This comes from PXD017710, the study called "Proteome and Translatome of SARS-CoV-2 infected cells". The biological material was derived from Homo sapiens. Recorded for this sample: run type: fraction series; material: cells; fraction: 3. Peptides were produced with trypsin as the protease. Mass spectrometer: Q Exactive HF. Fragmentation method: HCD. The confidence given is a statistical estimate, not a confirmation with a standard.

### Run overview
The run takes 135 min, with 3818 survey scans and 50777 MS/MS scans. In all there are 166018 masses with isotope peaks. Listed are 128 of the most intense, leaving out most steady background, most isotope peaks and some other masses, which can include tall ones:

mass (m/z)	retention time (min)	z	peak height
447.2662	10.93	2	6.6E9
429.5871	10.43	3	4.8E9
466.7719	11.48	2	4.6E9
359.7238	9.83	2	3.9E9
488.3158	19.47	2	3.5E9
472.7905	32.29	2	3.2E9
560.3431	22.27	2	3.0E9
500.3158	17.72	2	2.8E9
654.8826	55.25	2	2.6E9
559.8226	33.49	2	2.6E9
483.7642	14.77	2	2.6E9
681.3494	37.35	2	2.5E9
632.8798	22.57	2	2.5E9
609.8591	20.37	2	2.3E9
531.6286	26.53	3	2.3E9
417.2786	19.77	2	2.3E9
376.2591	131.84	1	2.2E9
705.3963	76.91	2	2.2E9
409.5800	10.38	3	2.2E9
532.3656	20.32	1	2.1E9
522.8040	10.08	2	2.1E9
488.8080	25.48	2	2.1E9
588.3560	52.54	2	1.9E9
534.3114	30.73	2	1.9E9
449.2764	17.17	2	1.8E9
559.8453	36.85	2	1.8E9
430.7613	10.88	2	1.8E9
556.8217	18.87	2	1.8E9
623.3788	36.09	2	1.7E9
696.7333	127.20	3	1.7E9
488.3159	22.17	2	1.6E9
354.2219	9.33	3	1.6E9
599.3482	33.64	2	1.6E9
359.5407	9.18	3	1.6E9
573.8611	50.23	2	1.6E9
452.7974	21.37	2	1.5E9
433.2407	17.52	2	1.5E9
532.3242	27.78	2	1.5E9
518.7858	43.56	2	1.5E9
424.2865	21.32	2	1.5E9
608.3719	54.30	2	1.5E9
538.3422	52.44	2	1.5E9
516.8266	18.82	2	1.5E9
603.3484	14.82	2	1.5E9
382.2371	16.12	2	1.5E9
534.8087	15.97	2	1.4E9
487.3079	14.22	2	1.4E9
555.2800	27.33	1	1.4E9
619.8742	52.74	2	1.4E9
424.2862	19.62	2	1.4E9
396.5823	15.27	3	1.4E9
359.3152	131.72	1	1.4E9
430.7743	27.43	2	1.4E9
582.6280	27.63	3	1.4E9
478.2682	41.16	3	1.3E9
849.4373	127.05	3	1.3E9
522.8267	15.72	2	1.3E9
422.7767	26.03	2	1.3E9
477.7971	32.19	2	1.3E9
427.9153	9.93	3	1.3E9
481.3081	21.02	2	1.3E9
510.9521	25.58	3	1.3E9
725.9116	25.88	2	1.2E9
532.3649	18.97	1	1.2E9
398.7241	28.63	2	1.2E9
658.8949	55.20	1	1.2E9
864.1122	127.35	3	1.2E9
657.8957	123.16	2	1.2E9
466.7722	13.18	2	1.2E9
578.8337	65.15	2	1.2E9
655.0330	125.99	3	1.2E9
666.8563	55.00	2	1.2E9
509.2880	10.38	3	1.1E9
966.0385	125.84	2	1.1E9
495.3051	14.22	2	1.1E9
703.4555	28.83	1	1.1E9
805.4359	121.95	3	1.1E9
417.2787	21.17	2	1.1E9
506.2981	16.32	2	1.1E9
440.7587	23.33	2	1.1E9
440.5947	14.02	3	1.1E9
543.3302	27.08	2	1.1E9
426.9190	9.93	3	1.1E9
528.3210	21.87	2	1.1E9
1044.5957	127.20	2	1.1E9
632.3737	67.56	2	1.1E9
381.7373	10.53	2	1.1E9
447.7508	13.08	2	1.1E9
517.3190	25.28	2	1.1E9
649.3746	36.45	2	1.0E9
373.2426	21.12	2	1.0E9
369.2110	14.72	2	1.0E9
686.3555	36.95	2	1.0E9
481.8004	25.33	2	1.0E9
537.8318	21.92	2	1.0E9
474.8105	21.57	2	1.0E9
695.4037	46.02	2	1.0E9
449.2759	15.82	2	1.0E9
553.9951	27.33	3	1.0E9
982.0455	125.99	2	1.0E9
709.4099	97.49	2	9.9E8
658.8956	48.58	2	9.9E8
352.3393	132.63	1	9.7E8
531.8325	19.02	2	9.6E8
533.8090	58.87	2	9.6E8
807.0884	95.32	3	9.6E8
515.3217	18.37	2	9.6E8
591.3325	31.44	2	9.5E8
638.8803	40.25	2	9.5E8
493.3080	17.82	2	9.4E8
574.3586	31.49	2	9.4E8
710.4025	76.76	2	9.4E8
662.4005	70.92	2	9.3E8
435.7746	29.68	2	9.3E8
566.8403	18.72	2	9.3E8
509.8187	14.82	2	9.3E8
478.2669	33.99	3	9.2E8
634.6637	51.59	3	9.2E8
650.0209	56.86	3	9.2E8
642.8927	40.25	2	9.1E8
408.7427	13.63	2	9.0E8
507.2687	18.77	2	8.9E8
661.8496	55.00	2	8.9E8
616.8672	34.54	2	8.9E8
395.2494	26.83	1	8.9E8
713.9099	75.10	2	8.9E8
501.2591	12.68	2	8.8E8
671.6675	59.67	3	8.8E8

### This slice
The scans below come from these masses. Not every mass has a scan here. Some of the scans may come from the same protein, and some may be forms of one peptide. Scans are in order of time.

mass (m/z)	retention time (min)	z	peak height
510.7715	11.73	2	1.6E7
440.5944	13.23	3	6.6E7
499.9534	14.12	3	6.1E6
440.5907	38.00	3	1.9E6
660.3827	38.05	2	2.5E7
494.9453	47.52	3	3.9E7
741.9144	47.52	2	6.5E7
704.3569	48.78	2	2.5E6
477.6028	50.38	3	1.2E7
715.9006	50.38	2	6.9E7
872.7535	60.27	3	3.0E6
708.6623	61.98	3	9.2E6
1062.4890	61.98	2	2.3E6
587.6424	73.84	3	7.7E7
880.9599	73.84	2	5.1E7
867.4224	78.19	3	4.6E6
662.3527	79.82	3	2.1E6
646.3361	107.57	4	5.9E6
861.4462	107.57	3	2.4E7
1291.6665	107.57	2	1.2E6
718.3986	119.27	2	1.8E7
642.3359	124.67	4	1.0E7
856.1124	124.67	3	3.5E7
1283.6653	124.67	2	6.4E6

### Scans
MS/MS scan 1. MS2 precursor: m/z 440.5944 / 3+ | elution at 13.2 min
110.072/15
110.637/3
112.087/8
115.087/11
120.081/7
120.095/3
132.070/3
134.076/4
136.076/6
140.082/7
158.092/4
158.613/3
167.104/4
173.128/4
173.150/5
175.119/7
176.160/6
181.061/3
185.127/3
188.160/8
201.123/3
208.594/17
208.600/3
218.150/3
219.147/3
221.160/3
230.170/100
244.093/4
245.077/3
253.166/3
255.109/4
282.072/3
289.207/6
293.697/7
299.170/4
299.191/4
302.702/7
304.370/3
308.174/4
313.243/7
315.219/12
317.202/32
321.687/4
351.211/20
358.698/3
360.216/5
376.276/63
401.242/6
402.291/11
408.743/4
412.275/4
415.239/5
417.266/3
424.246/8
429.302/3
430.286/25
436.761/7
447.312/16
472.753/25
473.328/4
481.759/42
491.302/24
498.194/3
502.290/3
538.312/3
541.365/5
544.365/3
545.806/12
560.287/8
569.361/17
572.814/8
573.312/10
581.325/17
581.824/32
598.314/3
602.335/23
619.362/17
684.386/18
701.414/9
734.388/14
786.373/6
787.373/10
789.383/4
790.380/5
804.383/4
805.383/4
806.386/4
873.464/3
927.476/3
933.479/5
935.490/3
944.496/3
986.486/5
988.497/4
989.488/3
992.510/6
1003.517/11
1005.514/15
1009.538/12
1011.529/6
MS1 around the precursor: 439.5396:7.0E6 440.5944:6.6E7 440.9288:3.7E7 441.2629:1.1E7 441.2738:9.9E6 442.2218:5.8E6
Peak labels: 230.170 = tag ion, 376.276 = y1, 317.202 = b1, 430.286 = b2, 472.753 = b6^2+, 491.302 = y2, 602.335 = y3-NH3, 351.211 = b4^2+, 684.386 = b4-NH3, 569.361 = b3-NH3, 619.362 = y3, 734.388 = y4, 402.291 = a2, 701.414 = b4, 112.087 = imm R-NH3, 293.697 = b3^2+, 289.207 = a1, 415.239 = b5^2+, 412.275 = b2-H2O, 927.476 = b6-NH3, 873.464 = y5-NH3, 944.496 = b6, 502.290 = y6^2+
Sequence: (tmt)-SLRDQDK(tmt)
Chance of being right: 0.99

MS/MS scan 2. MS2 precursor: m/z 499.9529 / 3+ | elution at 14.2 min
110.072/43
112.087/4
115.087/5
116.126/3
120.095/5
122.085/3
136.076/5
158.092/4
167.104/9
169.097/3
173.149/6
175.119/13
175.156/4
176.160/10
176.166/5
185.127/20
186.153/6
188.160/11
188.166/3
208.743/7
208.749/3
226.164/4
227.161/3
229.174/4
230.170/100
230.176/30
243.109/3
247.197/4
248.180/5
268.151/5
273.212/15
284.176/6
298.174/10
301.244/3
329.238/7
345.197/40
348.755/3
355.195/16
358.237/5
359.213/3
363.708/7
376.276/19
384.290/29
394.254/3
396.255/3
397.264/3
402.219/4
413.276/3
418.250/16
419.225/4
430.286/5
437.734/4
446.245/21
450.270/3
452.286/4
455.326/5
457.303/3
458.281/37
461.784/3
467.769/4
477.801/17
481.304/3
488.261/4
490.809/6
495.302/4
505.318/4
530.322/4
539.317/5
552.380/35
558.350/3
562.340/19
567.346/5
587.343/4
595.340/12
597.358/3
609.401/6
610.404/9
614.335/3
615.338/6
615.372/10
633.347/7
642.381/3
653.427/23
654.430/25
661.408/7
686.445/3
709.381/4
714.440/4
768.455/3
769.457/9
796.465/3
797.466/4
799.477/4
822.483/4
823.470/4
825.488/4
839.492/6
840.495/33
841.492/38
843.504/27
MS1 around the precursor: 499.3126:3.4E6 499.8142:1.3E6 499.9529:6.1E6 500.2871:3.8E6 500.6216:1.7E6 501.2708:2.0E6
Peak labels: 230.170 = tag ion, 110.072 = imm H, 458.281 = b2, 376.276 = y1, 562.340 = y3, 355.195 = b4^2+, 595.340 = b3, 298.174 = b3^2+, 329.238 = b1, 661.408 = y4, 430.286 = a2, 567.346 = a3, 709.381 = b4, 488.261 = b7-H2O^2+, 505.318 = y2, 419.225 = b5^2+, 301.244 = a1
Sequence: (tmt)-VEHNQVGEK(tmt)
Chance of being right: 0.99

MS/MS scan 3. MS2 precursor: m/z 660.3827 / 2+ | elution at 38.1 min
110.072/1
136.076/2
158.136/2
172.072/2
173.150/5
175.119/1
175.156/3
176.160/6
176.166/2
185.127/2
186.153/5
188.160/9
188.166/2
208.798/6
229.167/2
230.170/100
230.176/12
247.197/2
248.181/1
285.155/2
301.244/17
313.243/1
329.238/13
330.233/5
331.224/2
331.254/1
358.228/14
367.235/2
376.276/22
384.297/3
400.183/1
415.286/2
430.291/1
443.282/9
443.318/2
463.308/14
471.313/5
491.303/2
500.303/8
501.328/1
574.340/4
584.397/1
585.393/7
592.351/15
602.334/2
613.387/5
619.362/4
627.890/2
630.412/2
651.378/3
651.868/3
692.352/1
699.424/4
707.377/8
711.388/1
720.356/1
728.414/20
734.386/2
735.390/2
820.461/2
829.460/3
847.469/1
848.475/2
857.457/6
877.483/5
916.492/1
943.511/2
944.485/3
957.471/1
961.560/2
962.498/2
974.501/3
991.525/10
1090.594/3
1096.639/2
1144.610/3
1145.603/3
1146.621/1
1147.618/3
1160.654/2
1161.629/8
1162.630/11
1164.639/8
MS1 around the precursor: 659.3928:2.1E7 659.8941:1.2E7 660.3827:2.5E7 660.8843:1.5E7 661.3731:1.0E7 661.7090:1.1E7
Peak labels: 230.170 = tag ion, 376.276 = y1, 728.414 = b5, 301.244 = a1, 592.351 = y3, 463.308 = y2, 329.238 = b1, 991.525 = y7, 443.282 = b2, 707.377 = y4, 500.303 = b3, 585.393 = a4, 857.457 = b6, 613.387 = b4, 877.483 = y6, 574.340 = y3-H2O, 974.501 = y7-NH3, 651.868 = precursor-NH3^2+, 944.485 = b7, 651.378 = precursor-H2O^2+, 829.460 = a6, 820.461 = y5, 415.286 = a2, 285.155 = int. NGL, 711.388 = b5-NH3, 400.183 = int. NGLD, 916.492 = a7
Sequence: (tmt)-VNGLDESK(tmt)
Chance of being right: 0.99
Further peaks fit a co-eluting peptide: (tmt)-QIIDQDK(tmt), 2+, precursor 659.39. Ions: 471.313 = b2, 491.303 = y2, 584.397 = b3, 619.362 = y3, 699.424 = b4, 734.386 = y4, 847.469 = y5

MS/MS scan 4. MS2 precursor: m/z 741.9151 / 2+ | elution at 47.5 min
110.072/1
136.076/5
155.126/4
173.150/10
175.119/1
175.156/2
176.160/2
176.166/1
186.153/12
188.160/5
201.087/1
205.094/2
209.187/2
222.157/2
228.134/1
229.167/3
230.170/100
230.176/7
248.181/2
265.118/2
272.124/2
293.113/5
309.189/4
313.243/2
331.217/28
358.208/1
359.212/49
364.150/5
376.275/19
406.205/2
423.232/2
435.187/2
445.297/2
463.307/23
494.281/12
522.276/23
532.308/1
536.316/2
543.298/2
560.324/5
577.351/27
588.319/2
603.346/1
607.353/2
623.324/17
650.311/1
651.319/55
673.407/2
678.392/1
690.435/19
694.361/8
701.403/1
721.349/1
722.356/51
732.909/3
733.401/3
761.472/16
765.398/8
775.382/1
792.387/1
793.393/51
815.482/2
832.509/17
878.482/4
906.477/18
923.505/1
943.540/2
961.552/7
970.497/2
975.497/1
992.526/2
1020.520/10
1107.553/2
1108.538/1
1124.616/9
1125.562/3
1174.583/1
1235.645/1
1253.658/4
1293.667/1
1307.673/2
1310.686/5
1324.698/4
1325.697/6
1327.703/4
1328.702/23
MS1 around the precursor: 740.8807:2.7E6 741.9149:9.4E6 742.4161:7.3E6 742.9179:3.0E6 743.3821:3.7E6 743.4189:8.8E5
Peak labels: 230.170 = tag ion, 651.319 = b3, 793.393 = b5, 722.356 = b4, 359.212 = b1, 331.217 = a1, 577.351 = y3, 522.276 = b2, 463.307 = y2, 690.435 = y4, 376.275 = y1, 906.477 = b6, 623.324 = a3, 832.509 = y6, 761.472 = y5, 494.281 = a2, 1020.520 = b7, 1124.616 = y8, 694.361 = a4, 765.398 = a5, 961.552 = y7, 293.113 = int. YE, 364.150 = int. YEA, 136.076 = imm Y, 560.324 = y3-NH3, 878.482 = a6, 732.909 = precursor-H2O^2+, 733.401 = precursor-NH3^2+, 1107.553 = b8, 435.187 = int. YEAA, 943.540 = y7-H2O, 445.297 = y2-H2O, 265.118 = int. YE-CO, 815.482 = y6-NH3, 992.526 = a7, 272.124 = int. EAA, 673.407 = y4-NH3, 775.382 = b5-H2O, 228.134 = int. LN, 201.087 = int. EA
Sequence: (tmt)-EYEAALNSK(tmt)
Chance of being right: 0.99

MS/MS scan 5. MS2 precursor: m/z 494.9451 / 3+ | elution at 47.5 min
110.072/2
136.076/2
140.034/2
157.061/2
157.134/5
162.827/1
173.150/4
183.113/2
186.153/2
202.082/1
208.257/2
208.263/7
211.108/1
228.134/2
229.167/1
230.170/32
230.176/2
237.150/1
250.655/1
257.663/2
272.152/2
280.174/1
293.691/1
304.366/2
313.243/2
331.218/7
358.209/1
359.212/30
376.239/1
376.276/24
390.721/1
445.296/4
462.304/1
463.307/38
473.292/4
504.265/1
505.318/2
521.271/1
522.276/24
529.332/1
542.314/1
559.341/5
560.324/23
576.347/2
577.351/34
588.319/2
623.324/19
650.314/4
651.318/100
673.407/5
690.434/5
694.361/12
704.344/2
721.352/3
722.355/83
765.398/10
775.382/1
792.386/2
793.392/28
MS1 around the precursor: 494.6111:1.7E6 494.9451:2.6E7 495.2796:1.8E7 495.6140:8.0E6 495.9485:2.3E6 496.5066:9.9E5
The same neutral mass as scan 4, at another charge and at about the same time. Shared peaks include that scan's b2, b3, b4, b5, y1, y2, y3 and y4.
Peak labels: 651.318 = b3, 722.355 = b4, 463.307 = y2, 577.351 = y3, 230.170 = tag ion, 359.212 = b1, 793.392 = b5, 522.276 = b2, 376.276 = y1, 560.324 = y3-NH3, 623.324 = a3, 694.361 = a4, 765.398 = a5, 331.218 = a1, 559.341 = y3-H2O, 673.407 = y4-NH3, 690.434 = y4, 445.296 = y2-H2O, 136.076 = imm Y, 704.344 = b4-H2O, 228.134 = int. LN, 202.082 = int. NS, 280.174 = y3-H2O^2+, 504.265 = b2-H2O, 775.382 = b5-H2O
Sequence: (tmt)-EYEAALNSK(tmt)
Chance of being right: 0.99

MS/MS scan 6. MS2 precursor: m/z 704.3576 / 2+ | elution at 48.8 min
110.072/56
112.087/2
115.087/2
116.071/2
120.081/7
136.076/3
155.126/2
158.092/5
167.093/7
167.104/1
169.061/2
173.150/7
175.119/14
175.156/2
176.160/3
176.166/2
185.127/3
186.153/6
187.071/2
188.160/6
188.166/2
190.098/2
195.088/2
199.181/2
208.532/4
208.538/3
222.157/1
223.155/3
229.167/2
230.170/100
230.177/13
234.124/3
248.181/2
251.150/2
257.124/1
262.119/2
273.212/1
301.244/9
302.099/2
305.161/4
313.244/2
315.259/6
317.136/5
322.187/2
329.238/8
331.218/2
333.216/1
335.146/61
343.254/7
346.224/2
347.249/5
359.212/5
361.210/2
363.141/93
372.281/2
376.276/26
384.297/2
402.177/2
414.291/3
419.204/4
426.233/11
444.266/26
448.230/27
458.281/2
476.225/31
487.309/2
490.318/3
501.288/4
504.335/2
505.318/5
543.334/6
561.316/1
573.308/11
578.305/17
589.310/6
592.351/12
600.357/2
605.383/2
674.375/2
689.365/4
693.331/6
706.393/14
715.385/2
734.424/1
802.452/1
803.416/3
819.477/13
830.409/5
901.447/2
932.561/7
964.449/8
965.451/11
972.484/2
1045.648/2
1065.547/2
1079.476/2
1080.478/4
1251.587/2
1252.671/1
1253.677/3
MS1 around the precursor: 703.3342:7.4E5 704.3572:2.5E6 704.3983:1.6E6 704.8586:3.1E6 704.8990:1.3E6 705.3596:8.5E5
Peak labels: 230.170 = tag ion, 444.266 = b2, 578.305 = y5, 175.119 = y1, 301.244 = a1, 329.238 = b1, 964.449 = y9, 120.081 = imm F, 693.331 = y6, 830.409 = b6, 158.092 = y1-NH3, 305.161 = y2-NH3, 501.288 = b3, 419.204 = y3-NH3, 901.447 = b7, 1079.476 = y10, 322.187 = y2, 715.385 = b5, 112.087 = imm R-NH3, 972.484 = b8, 600.357 = b4
Sequence: (tmt)-VN(deam)GVDDAANFR
Chance of being right: 0.99

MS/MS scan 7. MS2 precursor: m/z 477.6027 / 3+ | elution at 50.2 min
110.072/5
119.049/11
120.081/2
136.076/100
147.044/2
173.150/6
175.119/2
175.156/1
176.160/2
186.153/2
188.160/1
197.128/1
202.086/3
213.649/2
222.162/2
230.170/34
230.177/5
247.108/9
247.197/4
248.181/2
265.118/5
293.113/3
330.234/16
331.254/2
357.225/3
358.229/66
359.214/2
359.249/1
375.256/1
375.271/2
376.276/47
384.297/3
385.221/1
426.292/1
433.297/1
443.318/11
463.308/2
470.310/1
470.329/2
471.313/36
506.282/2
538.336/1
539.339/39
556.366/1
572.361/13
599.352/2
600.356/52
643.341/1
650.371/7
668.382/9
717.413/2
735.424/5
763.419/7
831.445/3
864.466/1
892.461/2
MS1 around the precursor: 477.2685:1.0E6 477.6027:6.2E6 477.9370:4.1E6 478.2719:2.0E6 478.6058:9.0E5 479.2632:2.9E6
Peak labels: 136.076 = imm Y, 358.229 = b1, 600.356 = b3, 376.276 = y1, 539.339 = y2, 471.313 = b2, 230.170 = tag ion, 330.234 = a1, 572.361 = a3, 443.318 = a2, 668.382 = y3, 650.371 = y3-H2O, 763.419 = b4, 735.424 = a4, 265.118 = int. EY-CO, 831.445 = y4, 293.113 = int. EY, 892.461 = b5, 864.466 = a5, 359.249 = y1-NH3
Sequence: (tmt)-QIEYEYK(tmt)
Chance of being right: 0.99

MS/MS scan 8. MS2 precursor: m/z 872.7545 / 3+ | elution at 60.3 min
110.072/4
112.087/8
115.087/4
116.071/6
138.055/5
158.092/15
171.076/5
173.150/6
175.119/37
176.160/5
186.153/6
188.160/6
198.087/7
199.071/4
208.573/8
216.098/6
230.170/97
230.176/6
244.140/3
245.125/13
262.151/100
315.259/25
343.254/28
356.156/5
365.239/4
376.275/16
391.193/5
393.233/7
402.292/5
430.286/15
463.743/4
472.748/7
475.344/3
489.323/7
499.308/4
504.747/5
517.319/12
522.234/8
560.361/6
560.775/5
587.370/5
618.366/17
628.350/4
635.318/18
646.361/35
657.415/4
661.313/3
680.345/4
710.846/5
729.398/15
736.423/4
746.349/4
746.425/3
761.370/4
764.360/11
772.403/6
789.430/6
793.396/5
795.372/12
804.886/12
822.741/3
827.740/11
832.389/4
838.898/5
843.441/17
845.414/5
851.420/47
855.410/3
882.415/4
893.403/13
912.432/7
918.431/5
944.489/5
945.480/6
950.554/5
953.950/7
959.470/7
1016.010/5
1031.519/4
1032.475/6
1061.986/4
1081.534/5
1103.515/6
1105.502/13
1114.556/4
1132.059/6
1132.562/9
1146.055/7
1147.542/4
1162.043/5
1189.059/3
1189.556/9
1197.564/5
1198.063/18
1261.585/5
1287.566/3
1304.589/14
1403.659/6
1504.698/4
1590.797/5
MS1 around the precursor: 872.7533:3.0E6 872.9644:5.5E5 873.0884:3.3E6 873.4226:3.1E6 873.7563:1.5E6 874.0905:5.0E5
Peak labels: 262.151 = y2, 230.170 = tag ion, 851.420 = precursor-CH4SO^3+, 175.119 = y1, 646.361 = b4, 343.254 = b1, 315.259 = a1, 635.318 = y5, 618.366 = a4, 843.441 = b6-CH4SO, 158.092 = y1-NH3, 430.286 = b2, 729.398 = b5-CH4SO, 1304.589 = y11-NH3, 245.125 = y2-NH3, 893.403 = y7, 517.319 = b3, 804.886 = y14^2+, 764.360 = y6, 1132.562 = b9-CH4SO, 1189.556 = y10-H2O, 112.087 = imm R-NH3, 522.234 = y4, 489.323 = a3, 198.087 = int. NT-H2O, 912.432 = y16^2+, 1032.475 = y8-NH3, 1403.659 = y12-NH3, 216.098 = int. NT, 1103.515 = y9-NH3, 391.193 = y3, 944.489 = b7-CH4SO, 710.846 = y12^2+, 402.292 = a2, 560.775 = y9^2+, 918.431 = b15-NH3^2+, 793.396 = b5, 628.350 = b4-H2O, 761.370 = y13^2+, 499.308 = b3-H2O, 1504.698 = y13-NH3, 746.349 = y6-H2O, 1031.519 = b8-CH4SO, 244.140 = y2-H2O, 855.410 = y15^2+, 661.313 = y11^2+
Sequence: (tmt)-LSSEM(ox)NTSTVNSAREELMESR
Chance of being right: 0.99

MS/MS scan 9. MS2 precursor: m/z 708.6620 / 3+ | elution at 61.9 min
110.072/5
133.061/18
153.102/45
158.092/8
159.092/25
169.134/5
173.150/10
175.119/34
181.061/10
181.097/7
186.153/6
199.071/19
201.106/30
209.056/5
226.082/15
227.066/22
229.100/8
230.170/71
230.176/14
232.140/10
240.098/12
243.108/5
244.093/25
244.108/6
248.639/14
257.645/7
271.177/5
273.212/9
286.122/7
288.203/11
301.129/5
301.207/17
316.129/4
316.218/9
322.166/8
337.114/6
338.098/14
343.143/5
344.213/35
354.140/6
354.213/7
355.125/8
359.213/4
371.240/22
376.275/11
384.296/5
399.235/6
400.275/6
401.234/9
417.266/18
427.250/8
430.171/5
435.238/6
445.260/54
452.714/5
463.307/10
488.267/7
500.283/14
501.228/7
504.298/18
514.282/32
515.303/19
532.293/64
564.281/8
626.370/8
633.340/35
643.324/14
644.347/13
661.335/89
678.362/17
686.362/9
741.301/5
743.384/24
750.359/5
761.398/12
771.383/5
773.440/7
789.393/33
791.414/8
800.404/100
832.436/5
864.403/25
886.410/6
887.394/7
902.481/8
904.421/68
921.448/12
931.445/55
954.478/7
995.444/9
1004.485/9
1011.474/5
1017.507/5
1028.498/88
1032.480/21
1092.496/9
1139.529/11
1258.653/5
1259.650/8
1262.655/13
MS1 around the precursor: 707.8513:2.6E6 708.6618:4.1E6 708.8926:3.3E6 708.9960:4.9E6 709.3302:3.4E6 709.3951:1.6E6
Peak labels: 800.404 = y7-CH4SO, 661.335 = b4, 1028.498 = y9-CH4SO, 230.170 = tag ion, 904.421 = b6, 532.293 = b3, 931.445 = y8-CH4SO, 445.260 = b2, 633.340 = a4, 344.213 = b1, 175.119 = y1, 789.393 = b5, 514.282 = b3-H2O, 159.092 = imm W, 864.403 = y7, 743.384 = y6-CH4SO, 371.240 = y3-CH4SO, 1032.480 = b7, 417.266 = a2, 504.298 = a3, 500.283 = y4-CH4SO, 643.324 = b4-H2O, 761.398 = a5, 288.203 = y2, 686.362 = y5-CH4SO, 1004.485 = a7, 1092.496 = y9, 995.444 = y8, 316.218 = a1, 564.281 = y4, 427.250 = b2-H2O, 158.092 = y1-NH3, 887.394 = b6-NH3, 286.122 = int. PMG, 435.238 = y3, 886.410 = b6-H2O, 271.177 = y2-NH3, 343.143 = int. PMGG, 430.171 = int. GGWE, 301.129 = int. GGW, 750.359 = y5, 771.383 = b5-H2O
Sequence: (tmt)-NTSEQDQPMGGWEM(ox)IR
Chance of being right: 0.99

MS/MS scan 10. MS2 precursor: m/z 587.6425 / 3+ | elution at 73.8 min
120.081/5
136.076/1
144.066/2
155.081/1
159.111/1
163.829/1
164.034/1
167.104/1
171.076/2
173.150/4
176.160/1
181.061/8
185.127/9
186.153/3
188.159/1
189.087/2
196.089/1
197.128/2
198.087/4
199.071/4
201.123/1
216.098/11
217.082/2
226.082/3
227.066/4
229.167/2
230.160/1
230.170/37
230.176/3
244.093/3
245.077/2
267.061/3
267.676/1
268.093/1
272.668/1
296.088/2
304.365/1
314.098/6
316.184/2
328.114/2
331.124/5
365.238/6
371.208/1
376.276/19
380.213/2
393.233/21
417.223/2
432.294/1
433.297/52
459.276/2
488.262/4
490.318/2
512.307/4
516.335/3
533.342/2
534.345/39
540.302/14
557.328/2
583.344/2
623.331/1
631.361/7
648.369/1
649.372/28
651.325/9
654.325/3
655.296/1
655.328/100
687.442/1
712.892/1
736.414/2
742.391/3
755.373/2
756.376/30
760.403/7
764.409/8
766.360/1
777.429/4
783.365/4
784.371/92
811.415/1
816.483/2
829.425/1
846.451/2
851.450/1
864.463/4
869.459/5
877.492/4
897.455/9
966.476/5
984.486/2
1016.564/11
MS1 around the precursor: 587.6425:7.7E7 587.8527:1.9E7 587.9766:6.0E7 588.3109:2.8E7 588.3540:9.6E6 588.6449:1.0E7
Peak labels: 655.328 = b3, 784.371 = b4, 433.297 = y2, 534.345 = y3, 230.170 = tag ion, 756.376 = a4, 649.372 = y4, 393.233 = b1, 376.276 = y1, 540.302 = b2, 216.098 = int. SQ, 897.455 = b5, 631.361 = y4-H2O, 760.403 = y5-NH3, 365.238 = a1, 869.459 = a5, 120.081 = imm F, 331.124 = int. SQD, 966.476 = b6-H2O, 227.066 = int. DE-H2O, 777.429 = y5, 512.307 = a2, 864.463 = y6, 199.071 = int. DT-H2O, 198.087 = int. SQ-H2O, 244.093 = int. QD, 516.335 = y3-H2O, 984.486 = b6, 245.077 = int. DE, 217.082 = int. DT, 316.184 = y4-H2O^2+, 189.087 = int. DT-CO, 380.213 = y5-H2O^2+, 846.451 = y6-H2O, 136.076 = imm Y, 201.123 = int. IS, 267.676 = y3^2+, 766.360 = b4-H2O
Sequence: (tmt)-YFDEISQDTGK(tmt)
Chance of being right: 0.99

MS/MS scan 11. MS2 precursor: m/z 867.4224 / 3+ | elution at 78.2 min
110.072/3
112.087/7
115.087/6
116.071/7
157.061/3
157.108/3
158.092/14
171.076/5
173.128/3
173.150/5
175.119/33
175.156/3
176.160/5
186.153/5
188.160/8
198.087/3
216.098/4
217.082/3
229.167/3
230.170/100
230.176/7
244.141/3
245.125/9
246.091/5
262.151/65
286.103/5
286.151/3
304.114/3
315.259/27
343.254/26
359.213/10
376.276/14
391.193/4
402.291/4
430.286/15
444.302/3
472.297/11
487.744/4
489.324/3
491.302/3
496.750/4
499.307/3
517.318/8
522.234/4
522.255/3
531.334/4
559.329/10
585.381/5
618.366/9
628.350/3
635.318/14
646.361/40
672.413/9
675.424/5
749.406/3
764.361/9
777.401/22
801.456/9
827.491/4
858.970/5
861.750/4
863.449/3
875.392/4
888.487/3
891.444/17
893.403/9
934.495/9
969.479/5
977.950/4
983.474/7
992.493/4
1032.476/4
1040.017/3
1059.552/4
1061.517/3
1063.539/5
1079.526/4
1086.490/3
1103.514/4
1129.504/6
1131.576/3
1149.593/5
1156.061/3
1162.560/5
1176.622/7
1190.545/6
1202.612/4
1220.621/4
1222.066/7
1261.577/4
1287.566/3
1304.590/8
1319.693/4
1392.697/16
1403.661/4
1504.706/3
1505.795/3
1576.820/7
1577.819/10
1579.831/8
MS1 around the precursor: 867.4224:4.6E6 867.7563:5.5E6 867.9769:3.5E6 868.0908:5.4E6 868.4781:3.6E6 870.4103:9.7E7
Compared with scan 8, this peptide measures about 16.00 Da lighter. Recurring here: scan 8's b4, y1, y2, y3, y4, y5, y6 and y7. Shifted by that mass: scan 8's b5 to 777.401.
Peak labels: 230.170 = tag ion, 262.151 = y2, 646.361 = b4, 175.119 = y1, 315.259 = a1, 343.254 = b1, 777.401 = b5, 891.444 = b6, 430.286 = b2, 158.092 = y1-NH3, 635.318 = y5, 893.403 = y7, 618.366 = a4, 764.361 = y6, 245.125 = y2-NH3, 1304.590 = y11-NH3, 517.318 = b3, 112.087 = imm R-NH3, 983.474 = b16^2+, 1190.545 = y10-NH3, 1129.504 = y20^2+, 286.103 = int. SSE-H2O, 1162.560 = b9-H2O, 246.091 = int. MN, 1103.514 = y9-NH3, 992.493 = b7, 977.950 = y17^2+, 1032.476 = y8-NH3, 861.750 = precursor-NH3^3+, 522.234 = y4, 402.291 = a2, 875.392 = y7-H2O, 1079.526 = b8, 216.098 = int. NT, 391.193 = y3, 1403.661 = y12-NH3, 628.350 = b4-H2O, 1061.517 = b8-H2O, 304.114 = int. SSE, 217.082 = int. SE, 863.449 = a6, 1504.706 = y13-NH3, 499.307 = b3-H2O, 489.324 = a3, 286.151 = int. RE, 1040.017 = b17^2+, 198.087 = int. NT-H2O, 749.406 = a5, 244.141 = y2-H2O, 157.108 = y1-H2O
Sequence: (tmt)-LSSEMNTSTVNSAREELMESR
Chance of being right: 0.99

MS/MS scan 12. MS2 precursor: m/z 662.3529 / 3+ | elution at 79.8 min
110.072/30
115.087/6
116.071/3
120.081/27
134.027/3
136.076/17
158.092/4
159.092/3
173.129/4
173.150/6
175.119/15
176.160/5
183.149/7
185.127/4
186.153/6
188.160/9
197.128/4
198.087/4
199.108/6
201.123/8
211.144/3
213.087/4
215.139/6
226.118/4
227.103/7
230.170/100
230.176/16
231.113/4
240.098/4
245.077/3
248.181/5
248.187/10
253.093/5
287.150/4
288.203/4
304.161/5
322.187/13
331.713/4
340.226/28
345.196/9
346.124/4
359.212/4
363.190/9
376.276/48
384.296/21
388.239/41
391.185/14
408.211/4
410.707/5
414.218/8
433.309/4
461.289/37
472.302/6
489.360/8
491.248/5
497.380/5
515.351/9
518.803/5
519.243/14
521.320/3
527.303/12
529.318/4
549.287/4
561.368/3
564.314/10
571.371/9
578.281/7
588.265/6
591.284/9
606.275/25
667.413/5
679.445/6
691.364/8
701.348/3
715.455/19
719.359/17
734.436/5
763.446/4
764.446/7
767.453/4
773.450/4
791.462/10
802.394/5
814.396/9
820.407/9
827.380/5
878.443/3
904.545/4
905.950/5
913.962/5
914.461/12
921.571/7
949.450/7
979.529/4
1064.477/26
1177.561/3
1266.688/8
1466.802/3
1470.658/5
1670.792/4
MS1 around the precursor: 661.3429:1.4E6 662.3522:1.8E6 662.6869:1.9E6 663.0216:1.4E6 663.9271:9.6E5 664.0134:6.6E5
Peak labels: 230.170 = tag ion, 376.276 = y1, 461.289 = y5^2+, 340.226 = y3^2+, 120.081 = imm F, 1064.477 = b7, 606.275 = b3, 719.359 = b4, 519.243 = b2, 791.462 = y4-NH3, 820.407 = b5, 515.351 = y2-NH3, 1266.688 = y8, 691.364 = a4, 949.450 = b6, 578.281 = a3, 921.571 = y5, 588.265 = b3-H2O, 679.445 = y3, 802.394 = b5-H2O, 518.803 = y6^2+, 491.248 = a2, 346.124 = int. TED, 904.545 = y5-NH3, 331.713 = y3-NH3^2+, 701.348 = b4-H2O, 1466.802 = y10, 1177.561 = b8
Sequence: (tmt)-C(cam)Q(deam)SLTEDLEFRK(tmt)
Chance of being right: 0.99

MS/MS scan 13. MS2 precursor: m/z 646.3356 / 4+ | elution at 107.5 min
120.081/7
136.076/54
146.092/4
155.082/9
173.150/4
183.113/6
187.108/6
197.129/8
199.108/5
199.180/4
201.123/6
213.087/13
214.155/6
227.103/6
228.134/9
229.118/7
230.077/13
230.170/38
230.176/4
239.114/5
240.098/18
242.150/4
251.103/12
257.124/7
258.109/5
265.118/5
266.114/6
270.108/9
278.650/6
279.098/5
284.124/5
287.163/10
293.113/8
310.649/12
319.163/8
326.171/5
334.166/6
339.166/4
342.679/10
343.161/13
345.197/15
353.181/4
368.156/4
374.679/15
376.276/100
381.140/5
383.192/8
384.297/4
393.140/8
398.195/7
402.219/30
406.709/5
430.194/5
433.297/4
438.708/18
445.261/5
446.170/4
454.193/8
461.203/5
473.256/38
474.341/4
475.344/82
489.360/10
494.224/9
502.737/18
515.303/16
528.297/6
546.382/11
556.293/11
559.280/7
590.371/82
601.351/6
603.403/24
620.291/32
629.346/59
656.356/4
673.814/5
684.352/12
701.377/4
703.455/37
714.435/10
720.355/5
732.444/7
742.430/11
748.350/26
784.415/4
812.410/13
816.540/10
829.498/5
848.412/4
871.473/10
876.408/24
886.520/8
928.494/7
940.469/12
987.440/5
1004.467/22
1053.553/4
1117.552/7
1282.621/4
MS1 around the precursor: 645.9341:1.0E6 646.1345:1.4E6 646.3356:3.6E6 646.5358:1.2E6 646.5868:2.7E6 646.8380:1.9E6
Peak labels: 376.276 = y1, 475.344 = y2, 590.371 = y3, 136.076 = imm Y, 473.256 = b2, 230.170 = tag ion, 703.455 = y4, 620.291 = b3, 748.350 = b4, 876.408 = b5, 1004.467 = b6, 240.098 = int. EQ-H2O, 345.197 = b1, 230.077 = int. ND, 343.161 = int. LND, 812.410 = b5-CH4SO, 684.352 = b4-CH4SO, 940.469 = b6-CH4SO, 251.103 = int. DY-CO, 556.293 = b3-CH4SO, 816.540 = y5, 228.134 = int. LN, 393.140 = int. NDY, 293.113 = int. YE, 229.118 = int. LD, 1117.552 = b7, 257.124 = int. QQ, 201.123 = int. LD-CO, 214.155 = int. QL-CO, 258.109 = int. EQ, 720.355 = a4, 265.118 = int. YE-CO, 279.098 = int. DY, 445.261 = a2, 987.440 = b6-NH3, 1282.621 = b9-CH4SO, 242.150 = int. QL, 848.412 = a5, 1053.553 = b7-CH4SO
Sequence: (tmt)-DQM(ox)QQQLNDYEQLLDVK(tmt)
Chance of being right: 0.99

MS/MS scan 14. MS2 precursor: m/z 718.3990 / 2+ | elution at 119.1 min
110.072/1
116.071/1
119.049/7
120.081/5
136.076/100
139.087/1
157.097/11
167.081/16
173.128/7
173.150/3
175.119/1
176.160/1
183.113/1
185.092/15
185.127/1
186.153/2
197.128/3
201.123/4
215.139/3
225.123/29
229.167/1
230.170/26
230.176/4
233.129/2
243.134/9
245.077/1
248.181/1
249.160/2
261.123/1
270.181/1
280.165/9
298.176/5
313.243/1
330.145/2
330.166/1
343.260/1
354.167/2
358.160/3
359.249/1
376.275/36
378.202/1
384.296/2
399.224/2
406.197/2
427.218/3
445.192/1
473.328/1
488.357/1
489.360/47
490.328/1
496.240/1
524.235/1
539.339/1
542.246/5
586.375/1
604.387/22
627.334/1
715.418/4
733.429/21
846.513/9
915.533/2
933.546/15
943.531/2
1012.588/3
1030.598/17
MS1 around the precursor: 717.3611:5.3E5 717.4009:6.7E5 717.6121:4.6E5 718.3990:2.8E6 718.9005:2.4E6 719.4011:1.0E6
Peak labels: 136.076 = imm Y, 489.360 = y2, 376.275 = y1, 225.123 = b2-H2O, 230.170 = tag ion, 604.387 = y3, 733.429 = y4, 1030.598 = y7, 167.081 = int. PS-H2O, 185.092 = int. PS, 933.546 = y6, 157.097 = int. PS-CO, 846.513 = y5, 280.165 = int. PSL-H2O, 243.134 = b2, 173.128 = int. SL-CO, 542.246 = int. PSLED, 298.176 = int. PSL, 201.123 = int. SL, 715.418 = y4-H2O, 427.218 = int. PSLE, 358.160 = int. LED, 215.139 = a2, 1012.588 = y7-H2O, 915.533 = y6-H2O, 406.197 = b3, 233.129 = int. YP-CO, 245.077 = int. ED, 445.192 = int. SLED, 261.123 = int. YP, 586.375 = y3-H2O, 378.202 = a3, 330.166 = int. SLE, 359.249 = y1-NH3, 183.113 = int. SL-H2O
Sequence: (ac)-SLYPSLEDLK(tmt)
Chance of being right: 0.99

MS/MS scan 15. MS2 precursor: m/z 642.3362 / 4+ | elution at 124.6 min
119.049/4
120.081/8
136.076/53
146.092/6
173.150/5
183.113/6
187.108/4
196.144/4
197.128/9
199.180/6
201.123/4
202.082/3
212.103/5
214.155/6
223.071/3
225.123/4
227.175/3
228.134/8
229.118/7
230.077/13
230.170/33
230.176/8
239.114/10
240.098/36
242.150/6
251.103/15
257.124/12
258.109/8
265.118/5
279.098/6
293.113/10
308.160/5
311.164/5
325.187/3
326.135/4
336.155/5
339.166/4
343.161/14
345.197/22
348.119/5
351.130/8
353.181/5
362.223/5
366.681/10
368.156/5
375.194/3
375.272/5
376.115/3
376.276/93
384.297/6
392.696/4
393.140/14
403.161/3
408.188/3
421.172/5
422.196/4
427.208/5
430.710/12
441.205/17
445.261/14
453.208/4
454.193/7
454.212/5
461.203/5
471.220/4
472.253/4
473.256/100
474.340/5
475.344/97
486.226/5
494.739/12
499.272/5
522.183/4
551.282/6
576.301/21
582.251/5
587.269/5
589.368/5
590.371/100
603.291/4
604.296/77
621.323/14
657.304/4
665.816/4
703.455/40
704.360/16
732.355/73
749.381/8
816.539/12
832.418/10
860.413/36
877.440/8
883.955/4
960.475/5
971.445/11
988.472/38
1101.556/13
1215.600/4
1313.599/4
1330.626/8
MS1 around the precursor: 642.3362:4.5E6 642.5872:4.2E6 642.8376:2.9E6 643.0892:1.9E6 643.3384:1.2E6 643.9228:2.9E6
Relative to scan 13, the neutral mass is about 16.00 Da lighter. Shared peaks include that scan's b1, b2, y1, y2, y3, y4 and y5. Shifted by that mass: scan 13's b3 to 604.296, b4 to 732.355, b5 to 860.413, b6 to 988.472, b7 to 1101.556.
Peak labels: 590.371 = y3, 473.256 = b2, 475.344 = y2, 376.276 = y1, 604.296 = b3, 732.355 = b4, 136.076 = imm Y, 703.455 = y4, 988.472 = b6, 860.413 = b5, 240.098 = int. EQ-H2O, 230.170 = tag ion, 345.197 = b1, 576.301 = a3, 704.360 = a4, 251.103 = int. DY-CO, 445.261 = a2, 393.140 = int. NDY, 343.161 = int. LND, 230.077 = int. ND, 1101.556 = b7, 816.539 = y5, 257.124 = int. QQ, 971.445 = b6-NH3, 832.418 = a5, 293.113 = int. YE, 228.134 = int. LN, 258.109 = int. EQ, 1330.626 = b9, 229.118 = int. LD, 279.098 = int. DY, 214.155 = int. QL-CO, 242.150 = int. QL, 199.180 = int. LL-CO, 960.475 = a6, 587.269 = b3-NH3, 265.118 = int. YE-CO, 421.172 = int. YEQ, 1313.599 = b9-NH3, 1215.600 = b8, 201.123 = int. LD-CO, 522.183 = int. NDYE, 471.220 = int. QLND, 202.082 = int. ND-CO, 403.161 = int. YEQ-H2O, 227.175 = int. LL
Sequence: (tmt)-DQMQQQLNDYEQLLDVK(tmt)
Chance of being right: 0.99

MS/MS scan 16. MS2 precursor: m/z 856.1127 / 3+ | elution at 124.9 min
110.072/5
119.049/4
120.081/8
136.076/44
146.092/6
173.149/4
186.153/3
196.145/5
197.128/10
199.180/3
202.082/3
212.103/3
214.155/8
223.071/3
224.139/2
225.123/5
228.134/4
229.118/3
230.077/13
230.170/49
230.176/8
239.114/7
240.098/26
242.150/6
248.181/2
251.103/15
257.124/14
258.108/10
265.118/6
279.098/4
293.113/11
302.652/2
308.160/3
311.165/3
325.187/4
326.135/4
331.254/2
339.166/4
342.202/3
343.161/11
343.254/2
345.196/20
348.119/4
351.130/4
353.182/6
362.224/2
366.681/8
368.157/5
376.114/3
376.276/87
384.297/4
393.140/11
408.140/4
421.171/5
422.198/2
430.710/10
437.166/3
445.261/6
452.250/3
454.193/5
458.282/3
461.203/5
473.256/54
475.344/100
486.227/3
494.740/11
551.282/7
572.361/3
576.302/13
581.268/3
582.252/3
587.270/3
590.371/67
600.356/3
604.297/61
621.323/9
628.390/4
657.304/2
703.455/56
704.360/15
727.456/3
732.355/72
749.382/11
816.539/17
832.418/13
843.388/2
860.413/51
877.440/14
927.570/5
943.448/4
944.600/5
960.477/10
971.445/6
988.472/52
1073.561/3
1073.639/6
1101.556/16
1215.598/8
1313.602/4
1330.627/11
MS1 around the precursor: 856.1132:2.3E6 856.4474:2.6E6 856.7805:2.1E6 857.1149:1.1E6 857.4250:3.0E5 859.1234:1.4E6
The same neutral mass as scan 15, at another charge and at about the same time. Recurring here: that scan's b7, b8, b9, y1, y2, y3, y4 and y5.
Peak labels: 475.344 = y2, 376.276 = y1, 732.355 = b4, 590.371 = y3, 604.297 = b3, 703.455 = y4, 473.256 = b2, 988.472 = b6, 860.413 = b5, 230.170 = tag ion, 136.076 = imm Y, 240.098 = int. EQ-H2O, 345.196 = b1, 816.539 = y5, 1101.556 = b7, 251.103 = int. DY-CO, 704.360 = a4, 257.124 = int. QQ, 576.302 = a3, 832.418 = a5, 230.077 = int. ND, 343.161 = int. LND, 1330.627 = b9, 393.140 = int. NDY, 293.113 = int. YE, 258.108 = int. EQ, 960.477 = a6, 214.155 = int. QL-CO, 1215.598 = b8, 265.118 = int. YE-CO, 242.150 = int. QL, 971.445 = b6-NH3, 445.261 = a2, 1073.639 = y7, 944.600 = y6, 927.570 = y6-NH3, 421.171 = int. YEQ, 1313.602 = b9-NH3, 408.140 = int. DYE, 279.098 = int. DY, 228.134 = int. LN, 587.270 = b3-NH3, 229.118 = int. LD, 572.361 = y3-H2O, 1073.561 = a7, 342.202 = int. LLD, 202.082 = int. ND-CO, 843.388 = b5-NH3
Sequence: (tmt)-DQMQQQLNDYEQLLDVK(tmt)
Chance of being right: 0.99

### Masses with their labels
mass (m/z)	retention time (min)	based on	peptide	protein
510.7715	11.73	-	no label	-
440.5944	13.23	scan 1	(tmt)-SLRDQDK(tmt)	MYO1B
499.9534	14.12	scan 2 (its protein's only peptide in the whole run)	(tmt)-VEHNQVGEK(tmt)	TMPO (rests on one peptide)
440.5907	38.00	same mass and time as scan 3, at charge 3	(tmt)-VNGLDESK(tmt)	MYO1B
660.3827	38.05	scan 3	(tmt)-VNGLDESK(tmt)	MYO1B
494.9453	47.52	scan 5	(tmt)-EYEAALNSK(tmt)	LMNB1
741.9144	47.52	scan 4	(tmt)-EYEAALNSK(tmt)	LMNB1
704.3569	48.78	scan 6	(tmt)-VN(deam)GVDDAANFR	MYO1B
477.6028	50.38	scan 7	(tmt)-QIEYEYK(tmt)	LMNB1
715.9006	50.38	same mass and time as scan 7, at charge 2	(tmt)-QIEYEYK(tmt)	LMNB1
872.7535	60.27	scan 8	(tmt)-LSSEM(ox)NTSTVNSAREELMESR	LMNB1
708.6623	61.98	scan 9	(tmt)-NTSEQDQPMGGWEM(ox)IR	LMNB1
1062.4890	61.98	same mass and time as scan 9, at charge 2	(tmt)-NTSEQDQPMGGWEM(ox)IR	LMNB1
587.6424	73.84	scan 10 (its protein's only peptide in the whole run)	(tmt)-YFDEISQDTGK(tmt)	ETF1 (rests on one peptide)
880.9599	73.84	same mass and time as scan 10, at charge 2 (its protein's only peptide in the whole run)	(tmt)-YFDEISQDTGK(tmt)	ETF1 (rests on one peptide)
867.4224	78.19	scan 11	(tmt)-LSSEMNTSTVNSAREELMESR	LMNB1
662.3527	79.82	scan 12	(tmt)-C(cam)Q(deam)SLTEDLEFRK(tmt)	LMNB1
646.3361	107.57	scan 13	(tmt)-DQM(ox)QQQLNDYEQLLDVK(tmt)	LMNB1
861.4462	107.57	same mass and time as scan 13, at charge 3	(tmt)-DQM(ox)QQQLNDYEQLLDVK(tmt)	LMNB1
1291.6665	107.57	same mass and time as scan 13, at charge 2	(tmt)-DQM(ox)QQQLNDYEQLLDVK(tmt)	LMNB1
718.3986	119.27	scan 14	(ac)-SLYPSLEDLK(tmt)	SDCBP (or a close relative)
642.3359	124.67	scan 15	(tmt)-DQMQQQLNDYEQLLDVK(tmt)	LMNB1
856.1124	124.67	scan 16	(tmt)-DQMQQQLNDYEQLLDVK(tmt)	LMNB1
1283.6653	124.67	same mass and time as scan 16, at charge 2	(tmt)-DQMQQQLNDYEQLLDVK(tmt)	LMNB1

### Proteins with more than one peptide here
- Scans 1, 3 and 6: 3 peptides of Unconventional myosin-Ib (MYO1B, O43795). These scans cover residues 94-100, 242-252 and 292-299 of its 1136 residues.
- Scans 4, 5, 7, 8, 9, 11, 12, 13, 15 and 16: 6 peptides of Lamin-B1 (LMNB1, P20700). These scans cover residues 137-145, 198-209, 235-241, 277-297, 351-367 and 458-473 of its 586 residues.